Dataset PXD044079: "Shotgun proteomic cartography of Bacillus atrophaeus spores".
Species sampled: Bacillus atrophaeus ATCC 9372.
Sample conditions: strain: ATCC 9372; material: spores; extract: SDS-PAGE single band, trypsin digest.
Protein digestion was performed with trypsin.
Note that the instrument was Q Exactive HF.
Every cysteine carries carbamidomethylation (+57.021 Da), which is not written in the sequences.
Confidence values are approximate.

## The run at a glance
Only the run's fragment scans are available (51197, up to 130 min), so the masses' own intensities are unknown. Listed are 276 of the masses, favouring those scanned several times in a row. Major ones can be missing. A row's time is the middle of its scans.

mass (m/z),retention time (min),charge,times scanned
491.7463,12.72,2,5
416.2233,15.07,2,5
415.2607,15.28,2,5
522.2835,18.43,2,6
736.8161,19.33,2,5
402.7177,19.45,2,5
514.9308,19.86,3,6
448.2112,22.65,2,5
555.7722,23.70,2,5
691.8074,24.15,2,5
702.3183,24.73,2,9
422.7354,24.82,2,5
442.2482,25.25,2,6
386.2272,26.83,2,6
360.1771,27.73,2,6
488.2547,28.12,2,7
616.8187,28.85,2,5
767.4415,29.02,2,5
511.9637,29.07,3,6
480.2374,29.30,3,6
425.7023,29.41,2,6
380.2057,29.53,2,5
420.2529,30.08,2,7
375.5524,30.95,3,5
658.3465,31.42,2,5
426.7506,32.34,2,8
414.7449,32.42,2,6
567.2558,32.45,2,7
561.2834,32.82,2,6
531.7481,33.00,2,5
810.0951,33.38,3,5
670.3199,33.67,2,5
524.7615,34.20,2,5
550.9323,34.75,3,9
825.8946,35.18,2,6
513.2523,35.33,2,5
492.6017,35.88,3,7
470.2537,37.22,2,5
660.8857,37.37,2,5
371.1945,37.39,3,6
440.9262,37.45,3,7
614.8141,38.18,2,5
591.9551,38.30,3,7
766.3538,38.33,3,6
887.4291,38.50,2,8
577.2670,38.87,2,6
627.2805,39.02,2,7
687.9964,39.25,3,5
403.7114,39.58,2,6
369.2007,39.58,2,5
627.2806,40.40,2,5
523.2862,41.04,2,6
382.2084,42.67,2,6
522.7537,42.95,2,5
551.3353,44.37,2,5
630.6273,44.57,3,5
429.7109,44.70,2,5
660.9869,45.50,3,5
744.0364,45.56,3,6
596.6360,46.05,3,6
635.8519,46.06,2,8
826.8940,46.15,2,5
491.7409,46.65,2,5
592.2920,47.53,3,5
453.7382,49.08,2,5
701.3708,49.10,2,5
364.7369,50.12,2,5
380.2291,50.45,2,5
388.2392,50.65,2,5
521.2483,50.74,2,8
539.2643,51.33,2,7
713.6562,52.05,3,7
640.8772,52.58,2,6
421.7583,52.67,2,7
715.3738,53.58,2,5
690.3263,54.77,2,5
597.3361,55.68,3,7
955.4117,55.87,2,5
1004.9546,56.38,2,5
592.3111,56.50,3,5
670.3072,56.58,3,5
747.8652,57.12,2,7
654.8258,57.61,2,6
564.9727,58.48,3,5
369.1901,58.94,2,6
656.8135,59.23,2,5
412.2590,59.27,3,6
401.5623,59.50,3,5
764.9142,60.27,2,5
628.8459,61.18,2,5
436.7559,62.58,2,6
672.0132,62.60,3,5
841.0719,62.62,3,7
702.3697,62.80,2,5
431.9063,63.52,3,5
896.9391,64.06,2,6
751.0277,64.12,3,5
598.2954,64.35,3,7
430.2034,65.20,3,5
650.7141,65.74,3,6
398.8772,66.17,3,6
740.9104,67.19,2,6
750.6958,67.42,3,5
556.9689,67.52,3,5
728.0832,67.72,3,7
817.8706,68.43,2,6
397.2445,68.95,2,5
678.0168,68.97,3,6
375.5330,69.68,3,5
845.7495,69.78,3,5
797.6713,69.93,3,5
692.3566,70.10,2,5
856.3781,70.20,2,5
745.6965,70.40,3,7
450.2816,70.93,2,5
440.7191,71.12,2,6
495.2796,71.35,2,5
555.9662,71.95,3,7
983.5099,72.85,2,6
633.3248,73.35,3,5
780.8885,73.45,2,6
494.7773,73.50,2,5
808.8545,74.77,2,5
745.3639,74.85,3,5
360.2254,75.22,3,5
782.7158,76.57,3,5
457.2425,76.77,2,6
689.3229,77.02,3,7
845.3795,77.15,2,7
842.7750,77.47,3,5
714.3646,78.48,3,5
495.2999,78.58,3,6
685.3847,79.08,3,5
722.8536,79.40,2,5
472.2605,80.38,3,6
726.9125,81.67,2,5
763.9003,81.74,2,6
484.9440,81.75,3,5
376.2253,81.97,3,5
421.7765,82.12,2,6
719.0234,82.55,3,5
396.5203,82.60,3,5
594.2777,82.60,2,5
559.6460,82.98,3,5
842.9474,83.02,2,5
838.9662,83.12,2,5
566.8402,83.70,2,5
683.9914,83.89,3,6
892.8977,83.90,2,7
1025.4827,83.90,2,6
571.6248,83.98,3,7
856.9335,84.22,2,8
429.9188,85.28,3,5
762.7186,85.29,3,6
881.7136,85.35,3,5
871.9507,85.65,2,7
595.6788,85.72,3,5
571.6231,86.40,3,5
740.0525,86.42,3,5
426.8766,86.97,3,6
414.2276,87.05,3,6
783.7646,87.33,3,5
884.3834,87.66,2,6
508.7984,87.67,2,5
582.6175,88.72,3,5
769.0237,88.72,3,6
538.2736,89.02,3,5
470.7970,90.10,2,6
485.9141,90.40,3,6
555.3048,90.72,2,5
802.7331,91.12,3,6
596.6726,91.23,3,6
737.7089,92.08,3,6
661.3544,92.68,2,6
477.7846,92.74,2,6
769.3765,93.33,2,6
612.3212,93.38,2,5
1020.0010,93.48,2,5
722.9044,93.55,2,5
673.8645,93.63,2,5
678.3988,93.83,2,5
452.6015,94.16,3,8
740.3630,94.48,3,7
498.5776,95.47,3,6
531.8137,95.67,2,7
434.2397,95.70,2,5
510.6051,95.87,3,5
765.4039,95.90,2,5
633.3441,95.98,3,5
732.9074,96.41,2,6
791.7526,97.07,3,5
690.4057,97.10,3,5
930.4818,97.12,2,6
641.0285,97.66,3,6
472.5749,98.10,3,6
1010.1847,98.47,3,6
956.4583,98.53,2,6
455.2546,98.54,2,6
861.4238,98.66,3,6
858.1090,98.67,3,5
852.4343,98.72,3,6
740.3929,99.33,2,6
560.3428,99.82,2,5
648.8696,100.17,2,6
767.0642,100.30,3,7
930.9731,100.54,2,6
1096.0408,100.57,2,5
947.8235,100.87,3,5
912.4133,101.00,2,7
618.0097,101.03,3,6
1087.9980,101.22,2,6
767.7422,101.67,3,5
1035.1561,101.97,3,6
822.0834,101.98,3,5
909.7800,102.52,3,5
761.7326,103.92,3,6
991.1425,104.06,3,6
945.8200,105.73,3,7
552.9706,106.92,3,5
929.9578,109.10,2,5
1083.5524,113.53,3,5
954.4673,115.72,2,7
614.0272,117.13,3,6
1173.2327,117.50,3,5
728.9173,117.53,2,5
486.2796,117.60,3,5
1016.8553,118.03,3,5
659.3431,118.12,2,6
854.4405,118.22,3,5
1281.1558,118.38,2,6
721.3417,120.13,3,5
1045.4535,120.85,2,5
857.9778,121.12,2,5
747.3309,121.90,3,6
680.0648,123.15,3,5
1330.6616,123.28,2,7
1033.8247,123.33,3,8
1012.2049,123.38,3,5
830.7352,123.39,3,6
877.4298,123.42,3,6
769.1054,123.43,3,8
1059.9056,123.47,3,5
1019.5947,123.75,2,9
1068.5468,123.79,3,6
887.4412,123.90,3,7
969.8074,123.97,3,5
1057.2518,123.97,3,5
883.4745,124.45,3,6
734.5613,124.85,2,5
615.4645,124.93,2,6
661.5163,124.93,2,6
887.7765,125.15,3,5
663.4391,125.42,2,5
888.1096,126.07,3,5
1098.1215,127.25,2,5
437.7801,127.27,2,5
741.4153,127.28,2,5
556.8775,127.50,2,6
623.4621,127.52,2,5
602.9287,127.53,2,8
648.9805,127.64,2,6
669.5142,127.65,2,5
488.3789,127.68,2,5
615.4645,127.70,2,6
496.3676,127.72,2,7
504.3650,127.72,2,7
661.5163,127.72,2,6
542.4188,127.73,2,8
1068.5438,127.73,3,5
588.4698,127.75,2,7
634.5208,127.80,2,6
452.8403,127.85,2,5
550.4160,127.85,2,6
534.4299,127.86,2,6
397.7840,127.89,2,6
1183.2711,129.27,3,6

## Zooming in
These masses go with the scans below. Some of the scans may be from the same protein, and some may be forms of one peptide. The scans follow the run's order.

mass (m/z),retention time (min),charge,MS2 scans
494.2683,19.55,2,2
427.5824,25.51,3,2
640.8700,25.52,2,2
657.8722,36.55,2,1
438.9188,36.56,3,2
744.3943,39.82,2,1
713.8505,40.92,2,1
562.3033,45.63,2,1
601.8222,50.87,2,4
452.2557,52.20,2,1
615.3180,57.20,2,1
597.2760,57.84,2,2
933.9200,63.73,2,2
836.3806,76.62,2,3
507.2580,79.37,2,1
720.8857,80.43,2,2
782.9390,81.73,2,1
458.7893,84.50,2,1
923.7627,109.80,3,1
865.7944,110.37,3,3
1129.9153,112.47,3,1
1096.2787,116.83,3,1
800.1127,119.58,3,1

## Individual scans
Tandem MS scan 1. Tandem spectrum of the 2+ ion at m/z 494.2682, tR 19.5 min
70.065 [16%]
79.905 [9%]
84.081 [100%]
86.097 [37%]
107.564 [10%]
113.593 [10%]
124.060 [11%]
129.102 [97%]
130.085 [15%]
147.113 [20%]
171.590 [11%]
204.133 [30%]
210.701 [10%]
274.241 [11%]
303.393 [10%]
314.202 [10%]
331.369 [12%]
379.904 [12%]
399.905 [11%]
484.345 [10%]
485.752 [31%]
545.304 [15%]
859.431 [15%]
Proposed peptide: KADQPMLGK
Estimated probability: 99%
Next best: none found
Protein: Cell wall endopeptidase (BATR1942_04180, A0ABN3Z7I6)
Explained peaks: immonium P at 70.07 | immonium K-NH3 at 84.08 | immonium L/I at 86.10 | y1-H2O at 129.10 | y1-NH3 at 130.09 | y1 at 147.11 | y2 at 204.13 | precursor-NH3++ at 485.75 | y5 at 545.30 | y8 at 859.43

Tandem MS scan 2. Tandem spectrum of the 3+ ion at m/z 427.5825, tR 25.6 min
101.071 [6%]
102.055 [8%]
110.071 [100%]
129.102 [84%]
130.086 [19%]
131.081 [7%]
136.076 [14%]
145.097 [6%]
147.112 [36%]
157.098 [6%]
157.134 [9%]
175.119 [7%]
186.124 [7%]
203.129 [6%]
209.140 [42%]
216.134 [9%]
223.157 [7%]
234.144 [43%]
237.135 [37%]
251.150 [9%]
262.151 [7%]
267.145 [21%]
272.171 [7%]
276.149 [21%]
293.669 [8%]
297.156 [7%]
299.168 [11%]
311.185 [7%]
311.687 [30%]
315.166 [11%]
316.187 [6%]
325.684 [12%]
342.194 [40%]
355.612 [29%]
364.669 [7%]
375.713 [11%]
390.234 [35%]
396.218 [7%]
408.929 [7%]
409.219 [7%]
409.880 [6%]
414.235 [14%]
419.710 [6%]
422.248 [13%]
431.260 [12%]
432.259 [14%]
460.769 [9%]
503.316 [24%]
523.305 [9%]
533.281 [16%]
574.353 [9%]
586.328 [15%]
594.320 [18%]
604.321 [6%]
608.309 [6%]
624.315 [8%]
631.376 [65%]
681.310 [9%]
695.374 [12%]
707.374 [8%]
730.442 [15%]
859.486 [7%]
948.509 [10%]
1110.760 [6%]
Proposed peptide: HVGKEVGALGVSK
Estimated probability: 99%
Next best: none found
Protein: Choline dehydrogenase (BATR1942_13340, A0ABM5M0C2)
Explained peaks: immonium E at 102.06 | immonium H at 110.07 | y1-H2O at 129.10 | y1-NH3 at 130.09 | y1 at 147.11 | int VG at 157.10 | int GK at 186.12 | a2 at 209.14 | y2-H2O at 216.13 | y2 at 234.14 | b2 at 237.14 | b5-H2O++ at 267.15 | b5++ at 276.15 | int GKE-H2O at 297.16 | int GALG at 299.17 | int GKE at 315.17 | y7++ at 316.19 | b6++ at 325.68 | y4 at 390.23 | int VGKE at 414.24 | b4 at 422.25 | y5 at 503.32 | b5-H2O at 533.28 | y6 at 574.35 | y7 at 631.38 | b7 at 707.37 | y8 at 730.44 | y9 at 859.49 | b10 at 948.51

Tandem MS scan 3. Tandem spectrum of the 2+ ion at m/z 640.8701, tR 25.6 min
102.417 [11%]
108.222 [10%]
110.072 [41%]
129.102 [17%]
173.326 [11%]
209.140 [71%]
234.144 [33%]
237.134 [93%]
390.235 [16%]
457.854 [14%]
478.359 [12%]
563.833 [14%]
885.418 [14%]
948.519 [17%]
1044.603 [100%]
Same neutral mass as scan 2, at another charge and at about the same time. Shared peaks include scan 2's b2, b10, y2 and y4.
Proposed peptide: HVGKEVGALGVSK
Estimated probability: 90%
Next best: none found
Protein: Choline dehydrogenase (BATR1942_13340, A0ABM5M0C2)
Explained peaks: immonium H at 110.07 | y1-H2O at 129.10 | a2 at 209.14 | y2 at 234.14 | b2 at 237.13 | y4 at 390.24 | y12-NH3++ at 563.83 | b10 at 948.52 | y11 at 1044.60

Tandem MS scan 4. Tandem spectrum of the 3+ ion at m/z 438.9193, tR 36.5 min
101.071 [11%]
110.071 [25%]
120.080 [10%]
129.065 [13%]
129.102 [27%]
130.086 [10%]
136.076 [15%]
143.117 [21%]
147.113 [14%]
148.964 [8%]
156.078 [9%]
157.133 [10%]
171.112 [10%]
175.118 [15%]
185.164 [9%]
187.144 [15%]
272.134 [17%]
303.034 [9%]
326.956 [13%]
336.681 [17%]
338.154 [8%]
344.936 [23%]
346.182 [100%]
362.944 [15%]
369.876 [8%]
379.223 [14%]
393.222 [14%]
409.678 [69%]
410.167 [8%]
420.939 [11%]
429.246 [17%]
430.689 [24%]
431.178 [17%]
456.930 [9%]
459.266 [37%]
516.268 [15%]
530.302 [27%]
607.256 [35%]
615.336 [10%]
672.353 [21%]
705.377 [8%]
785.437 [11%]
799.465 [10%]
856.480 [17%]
Proposed peptide: GAIHHVGLAIGGGR
Estimated probability: 99%
Next best: none found
Protein: Cell wall endopeptidase (BATR1942_04180, A0ABN3Z7I6)
Explained peaks: a2 at 101.07 | immonium H at 110.07 | b2 at 129.07 | int GL-CO at 143.12 | int GL at 171.11 | y1 at 175.12 | y3-NH3 at 272.13 | b7++ at 336.68 | y4 at 346.18 | b8++ at 393.22 | y5 at 459.27 | b5 at 516.27 | y6 at 530.30 | b6 at 615.34 | b7 at 672.35 | b8 at 785.44 | b9 at 856.48

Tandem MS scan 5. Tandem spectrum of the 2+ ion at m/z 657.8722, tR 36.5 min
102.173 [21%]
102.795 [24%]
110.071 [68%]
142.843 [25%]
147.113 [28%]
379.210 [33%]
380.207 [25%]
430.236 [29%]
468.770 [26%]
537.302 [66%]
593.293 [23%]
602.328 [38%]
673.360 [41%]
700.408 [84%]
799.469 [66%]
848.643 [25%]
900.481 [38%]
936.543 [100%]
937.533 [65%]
Proposed peptide: GAIHHVGLAIGGGR
Estimated probability: 90%
Next best: none found
Protein: Cell wall endopeptidase (BATR1942_04180, A0ABN3Z7I6)
Explained peaks: immonium H at 110.07 | b4 at 379.21 | y10++ at 468.77 | y11++ at 537.30 | y8 at 700.41 | y9 at 799.47 | y10 at 936.54

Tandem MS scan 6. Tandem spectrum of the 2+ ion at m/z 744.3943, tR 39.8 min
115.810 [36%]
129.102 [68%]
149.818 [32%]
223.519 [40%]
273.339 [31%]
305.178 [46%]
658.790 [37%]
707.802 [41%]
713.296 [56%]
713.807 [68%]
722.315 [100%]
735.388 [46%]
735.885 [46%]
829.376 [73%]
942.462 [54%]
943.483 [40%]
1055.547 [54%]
Proposed peptide: ERQGTAADIIQTGK
Estimated probability: 90%
Next best: none found
Protein: Cell wall endopeptidase (BATR1942_04180, A0ABN3Z7I6)
Explained peaks: y1-H2O at 129.10 | y3 at 305.18 | precursor-H2O++ at 735.39 | precursor-NH3++ at 735.89 | b8 at 829.38 | b9 at 942.46 | b10 at 1055.55

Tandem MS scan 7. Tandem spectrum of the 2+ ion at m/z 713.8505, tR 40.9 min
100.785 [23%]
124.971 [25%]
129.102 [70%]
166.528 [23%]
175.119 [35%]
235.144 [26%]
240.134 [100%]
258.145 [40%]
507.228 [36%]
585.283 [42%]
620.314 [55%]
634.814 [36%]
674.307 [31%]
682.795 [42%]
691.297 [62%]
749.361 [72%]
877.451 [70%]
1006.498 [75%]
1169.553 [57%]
Proposed peptide: GTVYEKELCTAR
Estimated probability: 99%
Next best: none found
Protein: Cell wall endopeptidase (BATR1942_04180, A0ABN3Z7I6)
Explained peaks: y1 at 175.12 | b3-H2O at 240.13 | b3 at 258.15 | y4 at 507.23 | y9++ at 585.28 | y5 at 620.31 | y10++ at 634.81 | y6 at 749.36 | y7 at 877.45 | y8 at 1006.50 | y9 at 1169.55

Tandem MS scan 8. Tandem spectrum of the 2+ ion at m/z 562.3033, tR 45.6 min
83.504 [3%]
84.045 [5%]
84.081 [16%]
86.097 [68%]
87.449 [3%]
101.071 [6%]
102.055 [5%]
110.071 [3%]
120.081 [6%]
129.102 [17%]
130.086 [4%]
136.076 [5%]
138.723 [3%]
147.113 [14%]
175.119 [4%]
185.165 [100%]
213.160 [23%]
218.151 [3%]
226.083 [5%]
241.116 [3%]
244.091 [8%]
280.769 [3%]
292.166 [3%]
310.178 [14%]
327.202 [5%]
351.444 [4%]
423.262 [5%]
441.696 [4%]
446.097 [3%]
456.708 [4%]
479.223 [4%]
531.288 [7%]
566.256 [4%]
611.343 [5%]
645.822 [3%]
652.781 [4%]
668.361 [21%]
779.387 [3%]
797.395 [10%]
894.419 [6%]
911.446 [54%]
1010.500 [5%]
Proposed peptide: LVNEGSTIYK
Estimated probability: 99%
Next best: none found
Protein: Choline dehydrogenase (BATR1942_13340, A0ABM5M0C2)
Explained peaks: immonium E-H2O at 84.05 | immonium K-NH3 at 84.08 | immonium L/I at 86.10 | immonium E at 102.06 | y1-H2O at 129.10 | y1-NH3 at 130.09 | immonium Y at 136.08 | y1 at 147.11 | a2 at 185.17 | b2 at 213.16 | int NE-H2O at 226.08 | int NE at 244.09 | y2-H2O at 292.17 | y2 at 310.18 | b3 at 327.20 | y3 at 423.26 | y5 at 611.34 | y6 at 668.36 | y7-H2O at 779.39 | y7 at 797.40 | y8-NH3 at 894.42 | y8 at 911.45 | y9 at 1010.50

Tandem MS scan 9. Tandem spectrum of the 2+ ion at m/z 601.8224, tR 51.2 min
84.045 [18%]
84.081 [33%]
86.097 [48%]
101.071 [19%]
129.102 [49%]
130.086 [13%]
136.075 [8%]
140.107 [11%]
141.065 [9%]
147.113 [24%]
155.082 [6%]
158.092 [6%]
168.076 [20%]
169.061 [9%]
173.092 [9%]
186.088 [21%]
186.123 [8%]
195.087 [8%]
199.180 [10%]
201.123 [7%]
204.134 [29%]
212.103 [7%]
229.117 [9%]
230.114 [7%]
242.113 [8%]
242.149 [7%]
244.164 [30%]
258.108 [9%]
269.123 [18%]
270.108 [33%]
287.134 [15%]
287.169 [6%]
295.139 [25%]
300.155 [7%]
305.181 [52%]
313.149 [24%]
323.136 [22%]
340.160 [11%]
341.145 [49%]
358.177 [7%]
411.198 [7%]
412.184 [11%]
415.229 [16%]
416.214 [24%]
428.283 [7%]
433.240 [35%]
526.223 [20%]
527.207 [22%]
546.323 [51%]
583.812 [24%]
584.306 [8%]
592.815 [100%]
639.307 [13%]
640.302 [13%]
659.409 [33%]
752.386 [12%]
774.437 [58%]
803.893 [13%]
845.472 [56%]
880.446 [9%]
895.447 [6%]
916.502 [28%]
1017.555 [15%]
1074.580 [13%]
Proposed peptide: QGTAADIIQTGK
Estimated probability: 99%
Next best: none found
Protein: Cell wall endopeptidase (BATR1942_04180, A0ABN3Z7I6)
Explained peaks: immonium Q-NH3 at 84.05 | immonium K-NH3 at 84.08 | immonium L/I at 86.10 | a1 at 101.07 | y1-H2O at 129.10 | y1-NH3 at 130.09 | y1 at 147.11 | int TA-H2O at 155.08 | a2 at 158.09 | b2-H2O at 168.08 | b2-NH3 at 169.06 | int TA at 173.09 | b2 at 186.09 | y2-H2O at 186.12 | int DI-CO at 201.12 | y2 at 204.13 | int QT-H2O at 212.10 | int DI at 229.12 | int QT at 230.11 | int IQ at 242.15 | int AAD at 258.11 | b3-H2O at 269.12 | b3-NH3 at 270.11 | b3 at 287.13 | y3-H2O at 287.17 | int ADI at 300.16 | y3 at 305.18 | b4-H2O at 340.16 | b4-NH3 at 341.15 | b4 at 358.18 | b5-H2O at 411.20 | b5-NH3 at 412.18 | y4-H2O at 415.23 | y4-NH3 at 416.21 | y4 at 433.24 | b6-H2O at 526.22 | b6-NH3 at 527.21 | y5 at 546.32 | precursor-H2O++ at 592.82 | b7-H2O at 639.31 | b7-NH3 at 640.30 | y6 at 659.41 | b8-H2O at 752.39 | y7 at 774.44 | y8 at 845.47 | b9-H2O at 880.45 | y9 at 916.50 | y10 at 1017.56 | y11 at 1074.58

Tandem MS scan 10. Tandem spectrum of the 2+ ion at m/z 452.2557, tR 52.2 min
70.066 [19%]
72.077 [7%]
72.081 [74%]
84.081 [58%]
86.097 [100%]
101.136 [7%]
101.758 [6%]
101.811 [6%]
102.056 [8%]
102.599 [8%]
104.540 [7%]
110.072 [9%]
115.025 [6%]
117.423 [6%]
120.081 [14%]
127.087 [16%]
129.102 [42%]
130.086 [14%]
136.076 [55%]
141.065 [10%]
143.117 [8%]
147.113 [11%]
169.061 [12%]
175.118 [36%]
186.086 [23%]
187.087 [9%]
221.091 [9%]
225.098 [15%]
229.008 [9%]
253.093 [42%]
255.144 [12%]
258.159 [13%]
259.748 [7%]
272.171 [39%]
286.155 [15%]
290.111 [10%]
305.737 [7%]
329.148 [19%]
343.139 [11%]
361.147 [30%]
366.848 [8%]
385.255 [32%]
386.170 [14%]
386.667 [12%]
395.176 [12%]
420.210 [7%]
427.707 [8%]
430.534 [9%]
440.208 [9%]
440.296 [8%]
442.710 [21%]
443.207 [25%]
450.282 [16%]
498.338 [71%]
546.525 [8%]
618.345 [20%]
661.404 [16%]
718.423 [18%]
Proposed peptide: ANGYIIPR
Estimated probability: 99%
Next best: none found
Protein: Cell wall endopeptidase (BATR1942_04180, A0ABN3Z7I6)
Explained peaks: immonium P at 70.07 | immonium L/I at 86.10 | immonium Y at 136.08 | b2-NH3 at 169.06 | y1 at 175.12 | b2 at 186.09 | b3-H2O at 225.10 | y2-NH3 at 255.14 | y2 at 272.17 | y3 at 385.26 | y4 at 498.34 | y5 at 661.40 | y6 at 718.42

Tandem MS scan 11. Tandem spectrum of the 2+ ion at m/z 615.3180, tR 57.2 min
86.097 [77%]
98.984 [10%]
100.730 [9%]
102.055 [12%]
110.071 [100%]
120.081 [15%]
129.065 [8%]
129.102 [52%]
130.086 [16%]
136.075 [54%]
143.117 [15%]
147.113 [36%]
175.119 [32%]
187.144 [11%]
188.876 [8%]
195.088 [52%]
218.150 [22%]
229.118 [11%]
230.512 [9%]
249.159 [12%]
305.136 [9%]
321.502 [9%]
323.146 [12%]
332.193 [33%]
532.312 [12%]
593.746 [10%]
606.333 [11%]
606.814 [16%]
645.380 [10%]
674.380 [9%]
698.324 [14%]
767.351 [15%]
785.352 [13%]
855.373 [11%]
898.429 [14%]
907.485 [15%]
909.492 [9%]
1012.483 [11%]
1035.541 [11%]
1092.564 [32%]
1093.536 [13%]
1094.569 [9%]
Proposed peptide: HGQFDLSINAK
Estimated probability: 99%
Next best: none found
Protein: Imidazoleglycerol-phosphate dehydratase (hisB, A0ABM5M1M5)
Explained peaks: immonium L/I at 86.10 | immonium H at 110.07 | immonium F at 120.08 | y1-H2O at 129.10 | y1-NH3 at 130.09 | y1 at 147.11 | b2 at 195.09 | y2 at 218.15 | int DL at 229.12 | b3-H2O at 305.14 | b3 at 323.15 | y3 at 332.19 | y5 at 532.31 | b6 at 698.32 | b7-H2O at 767.35 | b7 at 785.35 | y8 at 907.49 | b9 at 1012.48 | y9 at 1035.54 | y10 at 1092.56

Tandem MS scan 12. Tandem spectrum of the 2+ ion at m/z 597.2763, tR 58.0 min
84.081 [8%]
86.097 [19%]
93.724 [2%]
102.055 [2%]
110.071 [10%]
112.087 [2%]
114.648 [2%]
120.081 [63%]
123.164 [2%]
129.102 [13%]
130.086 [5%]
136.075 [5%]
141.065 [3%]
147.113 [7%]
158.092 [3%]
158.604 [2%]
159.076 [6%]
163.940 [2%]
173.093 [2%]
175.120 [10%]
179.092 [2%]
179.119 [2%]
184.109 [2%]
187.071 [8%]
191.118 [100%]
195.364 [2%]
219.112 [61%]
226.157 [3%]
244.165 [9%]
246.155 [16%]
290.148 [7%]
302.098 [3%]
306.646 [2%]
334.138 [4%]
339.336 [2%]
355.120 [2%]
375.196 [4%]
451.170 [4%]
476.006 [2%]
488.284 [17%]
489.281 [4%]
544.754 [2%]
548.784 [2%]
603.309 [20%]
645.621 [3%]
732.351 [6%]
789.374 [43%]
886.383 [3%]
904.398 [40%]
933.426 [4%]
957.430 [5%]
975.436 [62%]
Proposed peptide: AFADGEDLEAR
Estimated probability: 99%
Next best: none found
Protein: Choline dehydrogenase (BATR1942_13340, A0ABM5M0C2)
Explained peaks: immonium L/I at 86.10 | immonium E at 102.06 | immonium R-NH3 at 112.09 | immonium F at 120.08 | y1-NH3 at 158.09 | int AD-CO at 159.08 | y1 at 175.12 | int AD at 187.07 | a2 at 191.12 | b2 at 219.11 | y2 at 246.16 | b3 at 290.15 | int DGE at 302.10 | int FAD at 334.14 | y3 at 375.20 | y4 at 488.28 | y5 at 603.31 | y6 at 732.35 | y7 at 789.37 | y8-H2O at 886.38 | y8 at 904.40 | y9-H2O at 957.43 | y9 at 975.44

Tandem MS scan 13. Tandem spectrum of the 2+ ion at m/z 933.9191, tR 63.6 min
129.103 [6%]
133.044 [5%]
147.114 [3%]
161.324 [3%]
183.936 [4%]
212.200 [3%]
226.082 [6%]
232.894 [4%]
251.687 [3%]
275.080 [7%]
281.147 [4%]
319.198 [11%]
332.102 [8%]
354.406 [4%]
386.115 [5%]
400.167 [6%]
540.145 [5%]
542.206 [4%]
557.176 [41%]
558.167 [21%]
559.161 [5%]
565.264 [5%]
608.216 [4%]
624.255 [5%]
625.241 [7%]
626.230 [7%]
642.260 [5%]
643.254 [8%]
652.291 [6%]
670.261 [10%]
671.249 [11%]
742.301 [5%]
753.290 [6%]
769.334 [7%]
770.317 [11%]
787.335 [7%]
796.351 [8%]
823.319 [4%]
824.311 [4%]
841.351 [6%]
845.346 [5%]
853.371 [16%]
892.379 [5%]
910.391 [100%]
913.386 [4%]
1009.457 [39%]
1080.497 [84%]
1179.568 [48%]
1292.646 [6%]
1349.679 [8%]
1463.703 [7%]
Proposed peptide: ENCNGLVAVGGGSSMDTAK
Estimated probability: 99%
Next best: none found
Protein: Choline dehydrogenase (BATR1942_13340, A0ABM5M0C2)
Explained peaks: y1-H2O at 129.10 | immonium C(cam) at 133.04 | y1 at 147.11 | b2-H2O at 226.08 | int NC at 275.08 | y3 at 319.20 | int CNG at 332.10 | b3-H2O at 386.12 | b5-H2O at 557.18 | b5-NH3 at 558.17 | y5 at 565.26 | y6 at 652.29 | b6-H2O at 670.26 | b6-NH3 at 671.25 | b7-H2O at 769.33 | b7-NH3 at 770.32 | b7 at 787.34 | y8 at 796.35 | b8-NH3 at 841.35 | y9 at 853.37 | y10-H2O at 892.38 | y10 at 910.39 | y11 at 1009.46 | y12 at 1080.50 | y13 at 1179.57 | y14 at 1292.65 | y15 at 1349.68 | y16 at 1463.70

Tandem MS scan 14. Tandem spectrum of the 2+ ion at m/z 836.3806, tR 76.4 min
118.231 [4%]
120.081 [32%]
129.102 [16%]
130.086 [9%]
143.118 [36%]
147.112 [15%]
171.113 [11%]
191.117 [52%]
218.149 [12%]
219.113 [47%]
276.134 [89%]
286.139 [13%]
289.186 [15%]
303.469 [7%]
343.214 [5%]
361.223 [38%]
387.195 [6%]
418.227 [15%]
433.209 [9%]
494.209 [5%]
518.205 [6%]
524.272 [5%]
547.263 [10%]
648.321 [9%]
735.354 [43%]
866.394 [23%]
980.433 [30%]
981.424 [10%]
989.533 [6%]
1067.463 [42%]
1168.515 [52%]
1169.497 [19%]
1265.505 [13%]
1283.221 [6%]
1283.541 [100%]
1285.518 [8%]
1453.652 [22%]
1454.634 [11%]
Proposed peptide: AFGIDTSNMSTEEAAK
Estimated probability: 99%
Next best: none found
Protein: Choline dehydrogenase (BATR1942_13340, A0ABM5M0C2)
Explained peaks: immonium F at 120.08 | y1-H2O at 129.10 | y1-NH3 at 130.09 | int GI-CO at 143.12 | y1 at 147.11 | int GI at 171.11 | a2 at 191.12 | y2 at 218.15 | b2 at 219.11 | b3 at 276.13 | int GID at 286.14 | y3 at 289.19 | y4 at 418.23 | int FGID at 433.21 | y5 at 547.26 | y6 at 648.32 | y7 at 735.35 | y8 at 866.39 | y9 at 980.43 | y10 at 1067.46 | y11 at 1168.52 | y12 at 1283.54 | y14 at 1453.65 | b14 at 1454.63

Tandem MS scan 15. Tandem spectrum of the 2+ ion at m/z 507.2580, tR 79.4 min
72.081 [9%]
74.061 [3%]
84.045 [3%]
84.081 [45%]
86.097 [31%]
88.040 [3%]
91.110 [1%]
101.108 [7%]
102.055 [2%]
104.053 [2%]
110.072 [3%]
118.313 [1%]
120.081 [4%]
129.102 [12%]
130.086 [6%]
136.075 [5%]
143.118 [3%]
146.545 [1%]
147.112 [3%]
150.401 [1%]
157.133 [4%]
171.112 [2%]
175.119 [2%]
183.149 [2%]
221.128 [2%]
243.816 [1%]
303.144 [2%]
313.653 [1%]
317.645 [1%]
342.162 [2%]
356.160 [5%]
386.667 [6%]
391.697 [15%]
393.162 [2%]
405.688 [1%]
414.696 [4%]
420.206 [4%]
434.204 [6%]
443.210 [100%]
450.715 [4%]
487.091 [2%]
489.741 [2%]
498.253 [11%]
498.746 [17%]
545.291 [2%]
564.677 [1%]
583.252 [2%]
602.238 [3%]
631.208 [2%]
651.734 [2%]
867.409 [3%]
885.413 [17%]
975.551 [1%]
Proposed peptide: unidentified

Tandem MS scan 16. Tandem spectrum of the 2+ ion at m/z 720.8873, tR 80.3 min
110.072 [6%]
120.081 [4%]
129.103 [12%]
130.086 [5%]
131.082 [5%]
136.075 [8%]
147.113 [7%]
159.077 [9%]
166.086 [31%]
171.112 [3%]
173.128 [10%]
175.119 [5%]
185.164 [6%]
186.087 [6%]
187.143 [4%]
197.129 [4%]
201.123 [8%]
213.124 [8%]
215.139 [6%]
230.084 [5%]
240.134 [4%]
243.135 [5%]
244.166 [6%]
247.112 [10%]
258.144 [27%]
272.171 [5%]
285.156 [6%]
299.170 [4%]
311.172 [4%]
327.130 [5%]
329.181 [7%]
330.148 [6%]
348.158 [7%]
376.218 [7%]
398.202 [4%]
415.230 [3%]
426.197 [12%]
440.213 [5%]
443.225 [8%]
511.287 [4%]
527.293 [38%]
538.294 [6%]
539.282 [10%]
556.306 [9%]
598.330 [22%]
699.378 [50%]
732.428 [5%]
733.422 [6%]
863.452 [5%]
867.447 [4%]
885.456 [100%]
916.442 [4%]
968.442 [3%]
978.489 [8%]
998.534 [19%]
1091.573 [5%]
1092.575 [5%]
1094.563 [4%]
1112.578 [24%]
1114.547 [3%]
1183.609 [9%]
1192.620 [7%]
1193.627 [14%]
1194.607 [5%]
Proposed peptide: SAVANIWTAPASPR
Estimated probability: 90%
Next best: none found
Protein: Cell wall endopeptidase (BATR1942_04180, A0ABN3Z7I6)
Explained peaks: a2 at 131.08 | b2 at 159.08 | int AV at 171.11 | y1 at 175.12 | int AN at 186.09 | b3-H2O at 240.13 | b3 at 258.14 | y2 at 272.17 | int VAN at 285.16 | int ANI at 299.17 | b4-H2O at 311.17 | b4 at 329.18 | a5 at 415.23 | b5-NH3 at 426.20 | b5 at 443.23 | y5 at 527.29 | b6-H2O at 538.29 | b6-NH3 at 539.28 | b6 at 556.31 | y6 at 598.33 | y7 at 699.38 | y8-H2O at 867.45 | y8 at 885.46 | y9 at 998.53 | y10-H2O at 1094.56 | y10 at 1112.58 | y11 at 1183.61
Further peaks fit a co-eluting peptide: VM[Oxidation]TLDMGTVVAGTK (2+), giving y1 at 147.11 | b2 at 247.11 | b3 at 348.16 | y4 at 376.22 | y8 at 732.43 | y10 at 978.49 | y11 at 1091.57 | y12 at 1192.62

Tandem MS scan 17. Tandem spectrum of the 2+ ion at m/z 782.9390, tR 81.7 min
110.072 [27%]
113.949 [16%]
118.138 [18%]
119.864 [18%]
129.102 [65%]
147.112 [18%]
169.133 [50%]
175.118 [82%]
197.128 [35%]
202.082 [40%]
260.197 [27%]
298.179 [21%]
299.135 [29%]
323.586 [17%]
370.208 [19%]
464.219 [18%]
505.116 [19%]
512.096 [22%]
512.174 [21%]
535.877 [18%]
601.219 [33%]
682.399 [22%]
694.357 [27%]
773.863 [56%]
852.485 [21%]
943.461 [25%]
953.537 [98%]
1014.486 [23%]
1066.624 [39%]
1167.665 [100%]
Proposed peptide: SNPVTITEAAALHIK
Estimated probability: 99%
Next best: none found
Protein: Chaperone involved in Fe-S cluster assembly (BATR1942_13900, A0ABN3ZGW6)
Explained peaks: immonium H at 110.07 | y1-H2O at 129.10 | y1 at 147.11 | int PV-CO at 169.13 | int PV at 197.13 | b2 at 202.08 | y2 at 260.20 | b3 at 299.14 | y13++ at 682.40 | y8 at 852.49 | y9 at 953.54 | y10 at 1066.62 | y11 at 1167.67

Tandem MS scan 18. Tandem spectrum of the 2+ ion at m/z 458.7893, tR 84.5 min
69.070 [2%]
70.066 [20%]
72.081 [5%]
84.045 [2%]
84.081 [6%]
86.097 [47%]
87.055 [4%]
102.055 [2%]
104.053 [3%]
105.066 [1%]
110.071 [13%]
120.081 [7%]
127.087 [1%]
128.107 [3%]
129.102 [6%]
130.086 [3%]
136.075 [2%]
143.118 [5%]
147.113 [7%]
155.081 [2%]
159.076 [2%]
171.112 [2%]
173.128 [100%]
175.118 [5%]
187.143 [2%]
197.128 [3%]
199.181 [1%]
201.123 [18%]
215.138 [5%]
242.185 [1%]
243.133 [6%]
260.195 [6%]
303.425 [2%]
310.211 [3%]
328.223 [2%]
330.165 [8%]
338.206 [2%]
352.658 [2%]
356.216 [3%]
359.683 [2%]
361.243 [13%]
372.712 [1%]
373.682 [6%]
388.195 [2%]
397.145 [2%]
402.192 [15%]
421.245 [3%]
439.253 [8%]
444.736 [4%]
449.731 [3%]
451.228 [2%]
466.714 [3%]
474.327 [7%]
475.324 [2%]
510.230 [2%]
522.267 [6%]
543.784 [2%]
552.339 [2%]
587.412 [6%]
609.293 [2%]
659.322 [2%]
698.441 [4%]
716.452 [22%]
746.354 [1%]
Proposed peptide: SIEIITLK
Estimated probability: 99%
Next best: none found
Protein: Cell wall endopeptidase (BATR1942_04180, A0ABN3Z7I6)
Explained peaks: immonium E-H2O at 84.05 | immonium K-NH3 at 84.08 | immonium L/I at 86.10 | immonium E at 102.06 | y1-H2O at 129.10 | y1-NH3 at 130.09 | y1 at 147.11 | a2 at 173.13 | int IT-CO at 187.14 | int IT-H2O at 197.13 | b2 at 201.12 | int IT at 215.14 | y2-H2O at 242.19 | int IE at 243.13 | y2 at 260.20 | int IIT-H2O at 310.21 | int IIT at 328.22 | b3 at 330.17 | int IEI-H2O at 338.21 | int IEI at 356.22 | y3 at 361.24 | y4 at 474.33 | y5 at 587.41 | y6-H2O at 698.44 | y6 at 716.45

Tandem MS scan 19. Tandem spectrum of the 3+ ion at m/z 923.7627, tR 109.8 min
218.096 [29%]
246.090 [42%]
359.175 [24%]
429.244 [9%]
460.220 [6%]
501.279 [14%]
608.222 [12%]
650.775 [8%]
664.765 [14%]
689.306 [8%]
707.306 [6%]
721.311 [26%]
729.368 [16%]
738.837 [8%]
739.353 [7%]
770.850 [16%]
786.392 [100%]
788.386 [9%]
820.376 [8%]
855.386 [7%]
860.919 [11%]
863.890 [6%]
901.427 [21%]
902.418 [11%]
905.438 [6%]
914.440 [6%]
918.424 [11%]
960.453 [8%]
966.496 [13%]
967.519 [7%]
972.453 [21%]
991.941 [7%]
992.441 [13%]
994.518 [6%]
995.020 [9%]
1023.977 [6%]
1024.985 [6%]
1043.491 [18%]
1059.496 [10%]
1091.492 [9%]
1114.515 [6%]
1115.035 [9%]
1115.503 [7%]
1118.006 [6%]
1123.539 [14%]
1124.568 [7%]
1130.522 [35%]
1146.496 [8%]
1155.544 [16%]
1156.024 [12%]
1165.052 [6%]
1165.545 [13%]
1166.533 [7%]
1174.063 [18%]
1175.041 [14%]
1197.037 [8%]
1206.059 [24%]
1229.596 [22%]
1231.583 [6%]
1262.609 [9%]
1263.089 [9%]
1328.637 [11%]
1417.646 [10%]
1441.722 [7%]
Proposed peptide: no confident match

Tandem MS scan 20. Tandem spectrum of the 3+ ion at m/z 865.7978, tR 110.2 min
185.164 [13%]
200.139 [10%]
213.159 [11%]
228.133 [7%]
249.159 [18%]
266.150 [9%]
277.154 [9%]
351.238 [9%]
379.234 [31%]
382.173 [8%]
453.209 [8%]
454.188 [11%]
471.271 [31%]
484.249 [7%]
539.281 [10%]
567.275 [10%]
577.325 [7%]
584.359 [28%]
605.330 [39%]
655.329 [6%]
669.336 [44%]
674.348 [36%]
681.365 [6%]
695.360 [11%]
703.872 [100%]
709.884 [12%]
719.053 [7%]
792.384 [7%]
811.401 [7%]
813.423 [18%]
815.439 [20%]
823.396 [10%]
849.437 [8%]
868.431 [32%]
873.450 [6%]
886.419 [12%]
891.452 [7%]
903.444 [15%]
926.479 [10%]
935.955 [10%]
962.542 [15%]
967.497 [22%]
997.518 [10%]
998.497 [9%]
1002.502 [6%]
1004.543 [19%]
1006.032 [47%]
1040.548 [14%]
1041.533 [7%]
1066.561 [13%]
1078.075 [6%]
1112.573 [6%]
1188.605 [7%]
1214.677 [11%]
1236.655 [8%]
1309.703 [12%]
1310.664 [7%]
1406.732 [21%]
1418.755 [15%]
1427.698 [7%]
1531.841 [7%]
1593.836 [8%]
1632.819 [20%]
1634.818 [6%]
Proposed peptide: none found

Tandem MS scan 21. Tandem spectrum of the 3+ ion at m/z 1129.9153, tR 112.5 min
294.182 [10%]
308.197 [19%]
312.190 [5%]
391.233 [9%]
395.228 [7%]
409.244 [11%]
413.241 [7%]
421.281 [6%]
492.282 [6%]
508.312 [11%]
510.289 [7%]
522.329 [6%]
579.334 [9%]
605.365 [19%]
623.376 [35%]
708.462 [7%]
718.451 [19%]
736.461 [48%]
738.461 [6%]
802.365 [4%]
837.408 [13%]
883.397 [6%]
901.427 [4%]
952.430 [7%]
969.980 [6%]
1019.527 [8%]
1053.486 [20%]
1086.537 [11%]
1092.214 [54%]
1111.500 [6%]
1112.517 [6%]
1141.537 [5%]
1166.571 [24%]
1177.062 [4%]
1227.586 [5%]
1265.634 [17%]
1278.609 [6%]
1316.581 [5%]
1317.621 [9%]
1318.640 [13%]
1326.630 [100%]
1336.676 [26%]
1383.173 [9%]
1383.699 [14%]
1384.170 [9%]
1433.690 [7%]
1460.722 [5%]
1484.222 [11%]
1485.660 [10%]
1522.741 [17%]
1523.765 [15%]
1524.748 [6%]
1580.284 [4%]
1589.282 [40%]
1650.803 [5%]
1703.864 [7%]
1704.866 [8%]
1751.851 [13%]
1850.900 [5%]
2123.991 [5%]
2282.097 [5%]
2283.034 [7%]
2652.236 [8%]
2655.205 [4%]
Proposed peptide: IPPLTTIPTTAGTGSEVTQWAVITDEEREFK
Estimated probability: 99%
Next best: none found
Protein: Choline dehydrogenase (BATR1942_13340, A0ABM5M0C2)
Explained peaks: y2 at 294.18 | b3 at 308.20 | int PLT at 312.19 | int PPLT at 409.24 | b4 at 421.28 | int PPLTT at 510.29 | b5 at 522.33 | y4 at 579.33 | b6-H2O at 605.37 | b6 at 623.38 | a7 at 708.46 | b7-H2O at 718.45 | b7 at 736.46 | y6 at 837.41 | y7 at 952.43 | y8 at 1053.49 | y30+++ at 1092.21 | y20++ at 1141.54 | y9 at 1166.57 | y21++ at 1177.06 | y22++ at 1227.59 | y10 at 1265.63 | y24-H2O++ at 1317.62 | y11-H2O at 1318.64 | y24++ at 1326.63 | y11 at 1336.68 | y25++ at 1383.17 | y26++ at 1433.69 | y27++ at 1484.22 | y12 at 1522.74 | y29-H2O++ at 1580.28 | y29++ at 1589.28 | y13 at 1650.80 | y14 at 1751.85 | y15 at 1850.90 | y18 at 2123.99 | y20 at 2282.10 | y24 at 2652.24

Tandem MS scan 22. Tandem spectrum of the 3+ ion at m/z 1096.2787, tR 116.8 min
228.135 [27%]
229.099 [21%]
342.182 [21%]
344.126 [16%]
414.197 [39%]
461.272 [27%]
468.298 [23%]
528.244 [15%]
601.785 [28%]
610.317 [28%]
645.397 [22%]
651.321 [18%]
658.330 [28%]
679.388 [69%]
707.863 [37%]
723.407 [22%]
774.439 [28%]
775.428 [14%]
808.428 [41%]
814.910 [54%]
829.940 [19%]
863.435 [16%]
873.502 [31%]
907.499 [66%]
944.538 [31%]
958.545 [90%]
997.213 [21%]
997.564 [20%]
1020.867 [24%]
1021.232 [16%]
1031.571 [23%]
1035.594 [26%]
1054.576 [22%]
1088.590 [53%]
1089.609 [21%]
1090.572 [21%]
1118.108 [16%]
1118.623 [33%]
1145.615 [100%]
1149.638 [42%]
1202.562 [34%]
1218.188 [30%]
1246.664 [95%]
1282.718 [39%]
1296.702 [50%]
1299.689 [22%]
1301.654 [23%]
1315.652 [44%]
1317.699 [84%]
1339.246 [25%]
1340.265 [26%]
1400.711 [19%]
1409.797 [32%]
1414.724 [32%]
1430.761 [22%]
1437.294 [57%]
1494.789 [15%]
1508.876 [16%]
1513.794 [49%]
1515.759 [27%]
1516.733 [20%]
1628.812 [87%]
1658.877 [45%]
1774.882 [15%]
Proposed peptide: AGVADPVIESLKEAGIEVVLFNKVEPNPPVR
Estimated probability: 99%
Next best: none found
Protein: Choline dehydrogenase (BATR1942_13340, A0ABM5M0C2)
Explained peaks: b3 at 228.14 | b5 at 414.20 | y4 at 468.30 | b7 at 610.32 | y6 at 679.39 | b8 at 723.41 | y7 at 808.43 | y8 at 907.50 | y9 at 1035.59 | y20++ at 1118.11 | y10 at 1149.64 | y22++ at 1218.19 | y23++ at 1282.72 | y11 at 1296.70 | y24++ at 1339.25 | y12 at 1409.80 | y26++ at 1437.29 | y13 at 1508.88
Further peaks fit a co-eluting peptide: LPSDVEEREFIVVDPMLATGGSAVEAINSLK (3+), giving y4 at 461.27 | y6 at 645.40 | y7 at 774.44 | y8 at 873.50 | y9 at 944.54 | y10 at 1031.57 | y11 at 1088.59 | y12 at 1145.62 | b10 at 1202.56 | y13 at 1246.66 | b11 at 1315.65 | y14 at 1317.70 | b12 at 1414.72 | b13 at 1513.79 | b14 at 1628.81 | y17 at 1658.88

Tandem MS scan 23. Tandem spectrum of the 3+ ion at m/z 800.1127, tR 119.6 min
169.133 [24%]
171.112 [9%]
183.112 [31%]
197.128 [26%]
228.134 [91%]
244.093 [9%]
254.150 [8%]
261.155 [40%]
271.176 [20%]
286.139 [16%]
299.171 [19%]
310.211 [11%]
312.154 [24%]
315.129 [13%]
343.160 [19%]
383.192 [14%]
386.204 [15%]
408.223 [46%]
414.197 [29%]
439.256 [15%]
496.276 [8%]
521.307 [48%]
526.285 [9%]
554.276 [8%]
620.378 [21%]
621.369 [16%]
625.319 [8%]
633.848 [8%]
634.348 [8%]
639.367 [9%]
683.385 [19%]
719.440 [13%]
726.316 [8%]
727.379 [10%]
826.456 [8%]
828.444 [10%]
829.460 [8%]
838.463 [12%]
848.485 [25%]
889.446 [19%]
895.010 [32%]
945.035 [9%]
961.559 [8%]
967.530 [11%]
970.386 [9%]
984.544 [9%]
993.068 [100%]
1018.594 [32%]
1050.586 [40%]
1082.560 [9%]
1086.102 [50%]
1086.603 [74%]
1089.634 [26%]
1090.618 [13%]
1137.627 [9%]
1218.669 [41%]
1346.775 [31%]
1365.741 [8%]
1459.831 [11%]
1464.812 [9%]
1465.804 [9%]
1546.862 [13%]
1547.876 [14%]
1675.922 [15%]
Compared with scan 22, the neutral mass is about 888.50 Da lighter. The peaks in common include that scan's b3 and b5. Moved by the same mass, divided by the ion's charge: that scan's y12 to 521.31 (y4 here), y13 to 620.38 (y5 here), y23++ to 838.46 (y15++ here), y24++ to 895.01 (y16++ here).
Proposed peptide: AGVADPVIESLKEAGIEVVLFNK
Estimated probability: 99%
Next best: none found
Protein: Choline dehydrogenase (BATR1942_13340, A0ABM5M0C2)
Explained peaks: int PV-CO at 169.13 | int VA at 171.11 | int PV at 197.13 | b3 at 228.13 | y2 at 261.16 | a4 at 271.18 | int VAD at 286.14 | b4 at 299.17 | int PVI at 310.21 | int DPV at 312.15 | int GVAD at 343.16 | int VADP at 383.19 | a5 at 386.20 | y3 at 408.22 | b5 at 414.20 | int PVIE at 439.26 | y4 at 521.31 | int PVIES at 526.29 | y5 at 620.38 | int PVIESL at 639.37 | y6 at 719.44 | y15-H2O++ at 829.46 | y15++ at 838.46 | y7 at 848.49 | y16++ at 895.01 | y8 at 961.56 | y18-NH3++ at 984.54 | y18++ at 993.07 | y9 at 1018.59 | y19++ at 1050.59 | y20++ at 1086.10 | y20++ isotope at 1086.60 | y10 at 1089.63 | y11 at 1218.67 | y12 at 1346.78 | y13 at 1459.83 | y14 at 1546.86 | y14 isotope at 1547.88 | y15 at 1675.92

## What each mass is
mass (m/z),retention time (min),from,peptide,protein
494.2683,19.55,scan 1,KADQPMLGK,Cell wall endopeptidase (A0ABN3Z7I6)
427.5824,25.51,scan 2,HVGKEVGALGVSK,Choline dehydrogenase (A0ABM5M0C2)
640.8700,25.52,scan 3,HVGKEVGALGVSK,Choline dehydrogenase (A0ABM5M0C2)
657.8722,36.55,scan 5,GAIHHVGLAIGGGR,Cell wall endopeptidase (A0ABN3Z7I6)
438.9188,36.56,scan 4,GAIHHVGLAIGGGR,Cell wall endopeptidase (A0ABN3Z7I6)
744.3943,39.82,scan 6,ERQGTAADIIQTGK,Cell wall endopeptidase (A0ABN3Z7I6)
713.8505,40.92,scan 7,GTVYEKELCTAR,Cell wall endopeptidase (A0ABN3Z7I6)
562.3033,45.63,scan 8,LVNEGSTIYK,Choline dehydrogenase (A0ABM5M0C2)
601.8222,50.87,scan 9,QGTAADIIQTGK,Cell wall endopeptidase (A0ABN3Z7I6)
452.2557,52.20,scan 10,ANGYIIPR,Cell wall endopeptidase (A0ABN3Z7I6)
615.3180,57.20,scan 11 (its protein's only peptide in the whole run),HGQFDLSINAK,hisB (rests on one peptide)
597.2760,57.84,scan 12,AFADGEDLEAR,Choline dehydrogenase (A0ABM5M0C2)
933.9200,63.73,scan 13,ENCNGLVAVGGGSSMDTAK,Choline dehydrogenase (A0ABM5M0C2)
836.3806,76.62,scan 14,AFGIDTSNMSTEEAAK,Choline dehydrogenase (A0ABM5M0C2)
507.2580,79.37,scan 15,unknown,-
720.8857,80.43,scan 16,SAVANIWTAPASPR,Cell wall endopeptidase (A0ABN3Z7I6)
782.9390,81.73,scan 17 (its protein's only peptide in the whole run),SNPVTITEAAALHIK,Chaperone involved in Fe-S cluster assembly (A0ABN3ZGW6) (rests on one peptide)
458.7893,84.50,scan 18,SIEIITLK,Cell wall endopeptidase (A0ABN3Z7I6)
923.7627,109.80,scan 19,unknown,-
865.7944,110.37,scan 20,unknown,-
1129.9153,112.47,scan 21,IPPLTTIPTTAGTGSEVTQWAVITDEEREFK,Choline dehydrogenase (A0ABM5M0C2)
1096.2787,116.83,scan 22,AGVADPVIESLKEAGIEVVLFNKVEPNPPVR,Choline dehydrogenase (A0ABM5M0C2)
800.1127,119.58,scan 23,AGVADPVIESLKEAGIEVVLFNK,Choline dehydrogenase (A0ABM5M0C2)

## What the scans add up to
- Scans 1, 4, 5, 6, 7, 9, 10, 16 and 18: 8 peptides of Cell wall endopeptidase (BATR1942_04180, A0ABN3Z7I6). These scans cover residues 7-29, 168-181, 210-217, 249-262 and 272-291 of its 296 residues.
- Scans 2, 3, 8, 12, 13, 14, 21, 22 and 23: 8 peptides of Choline dehydrogenase (BATR1942_13340, A0ABM5M0C2). These scans cover residues 31-43, 55-95, 97-115, 143-173, 243-253 and 319-334 of its 402 residues.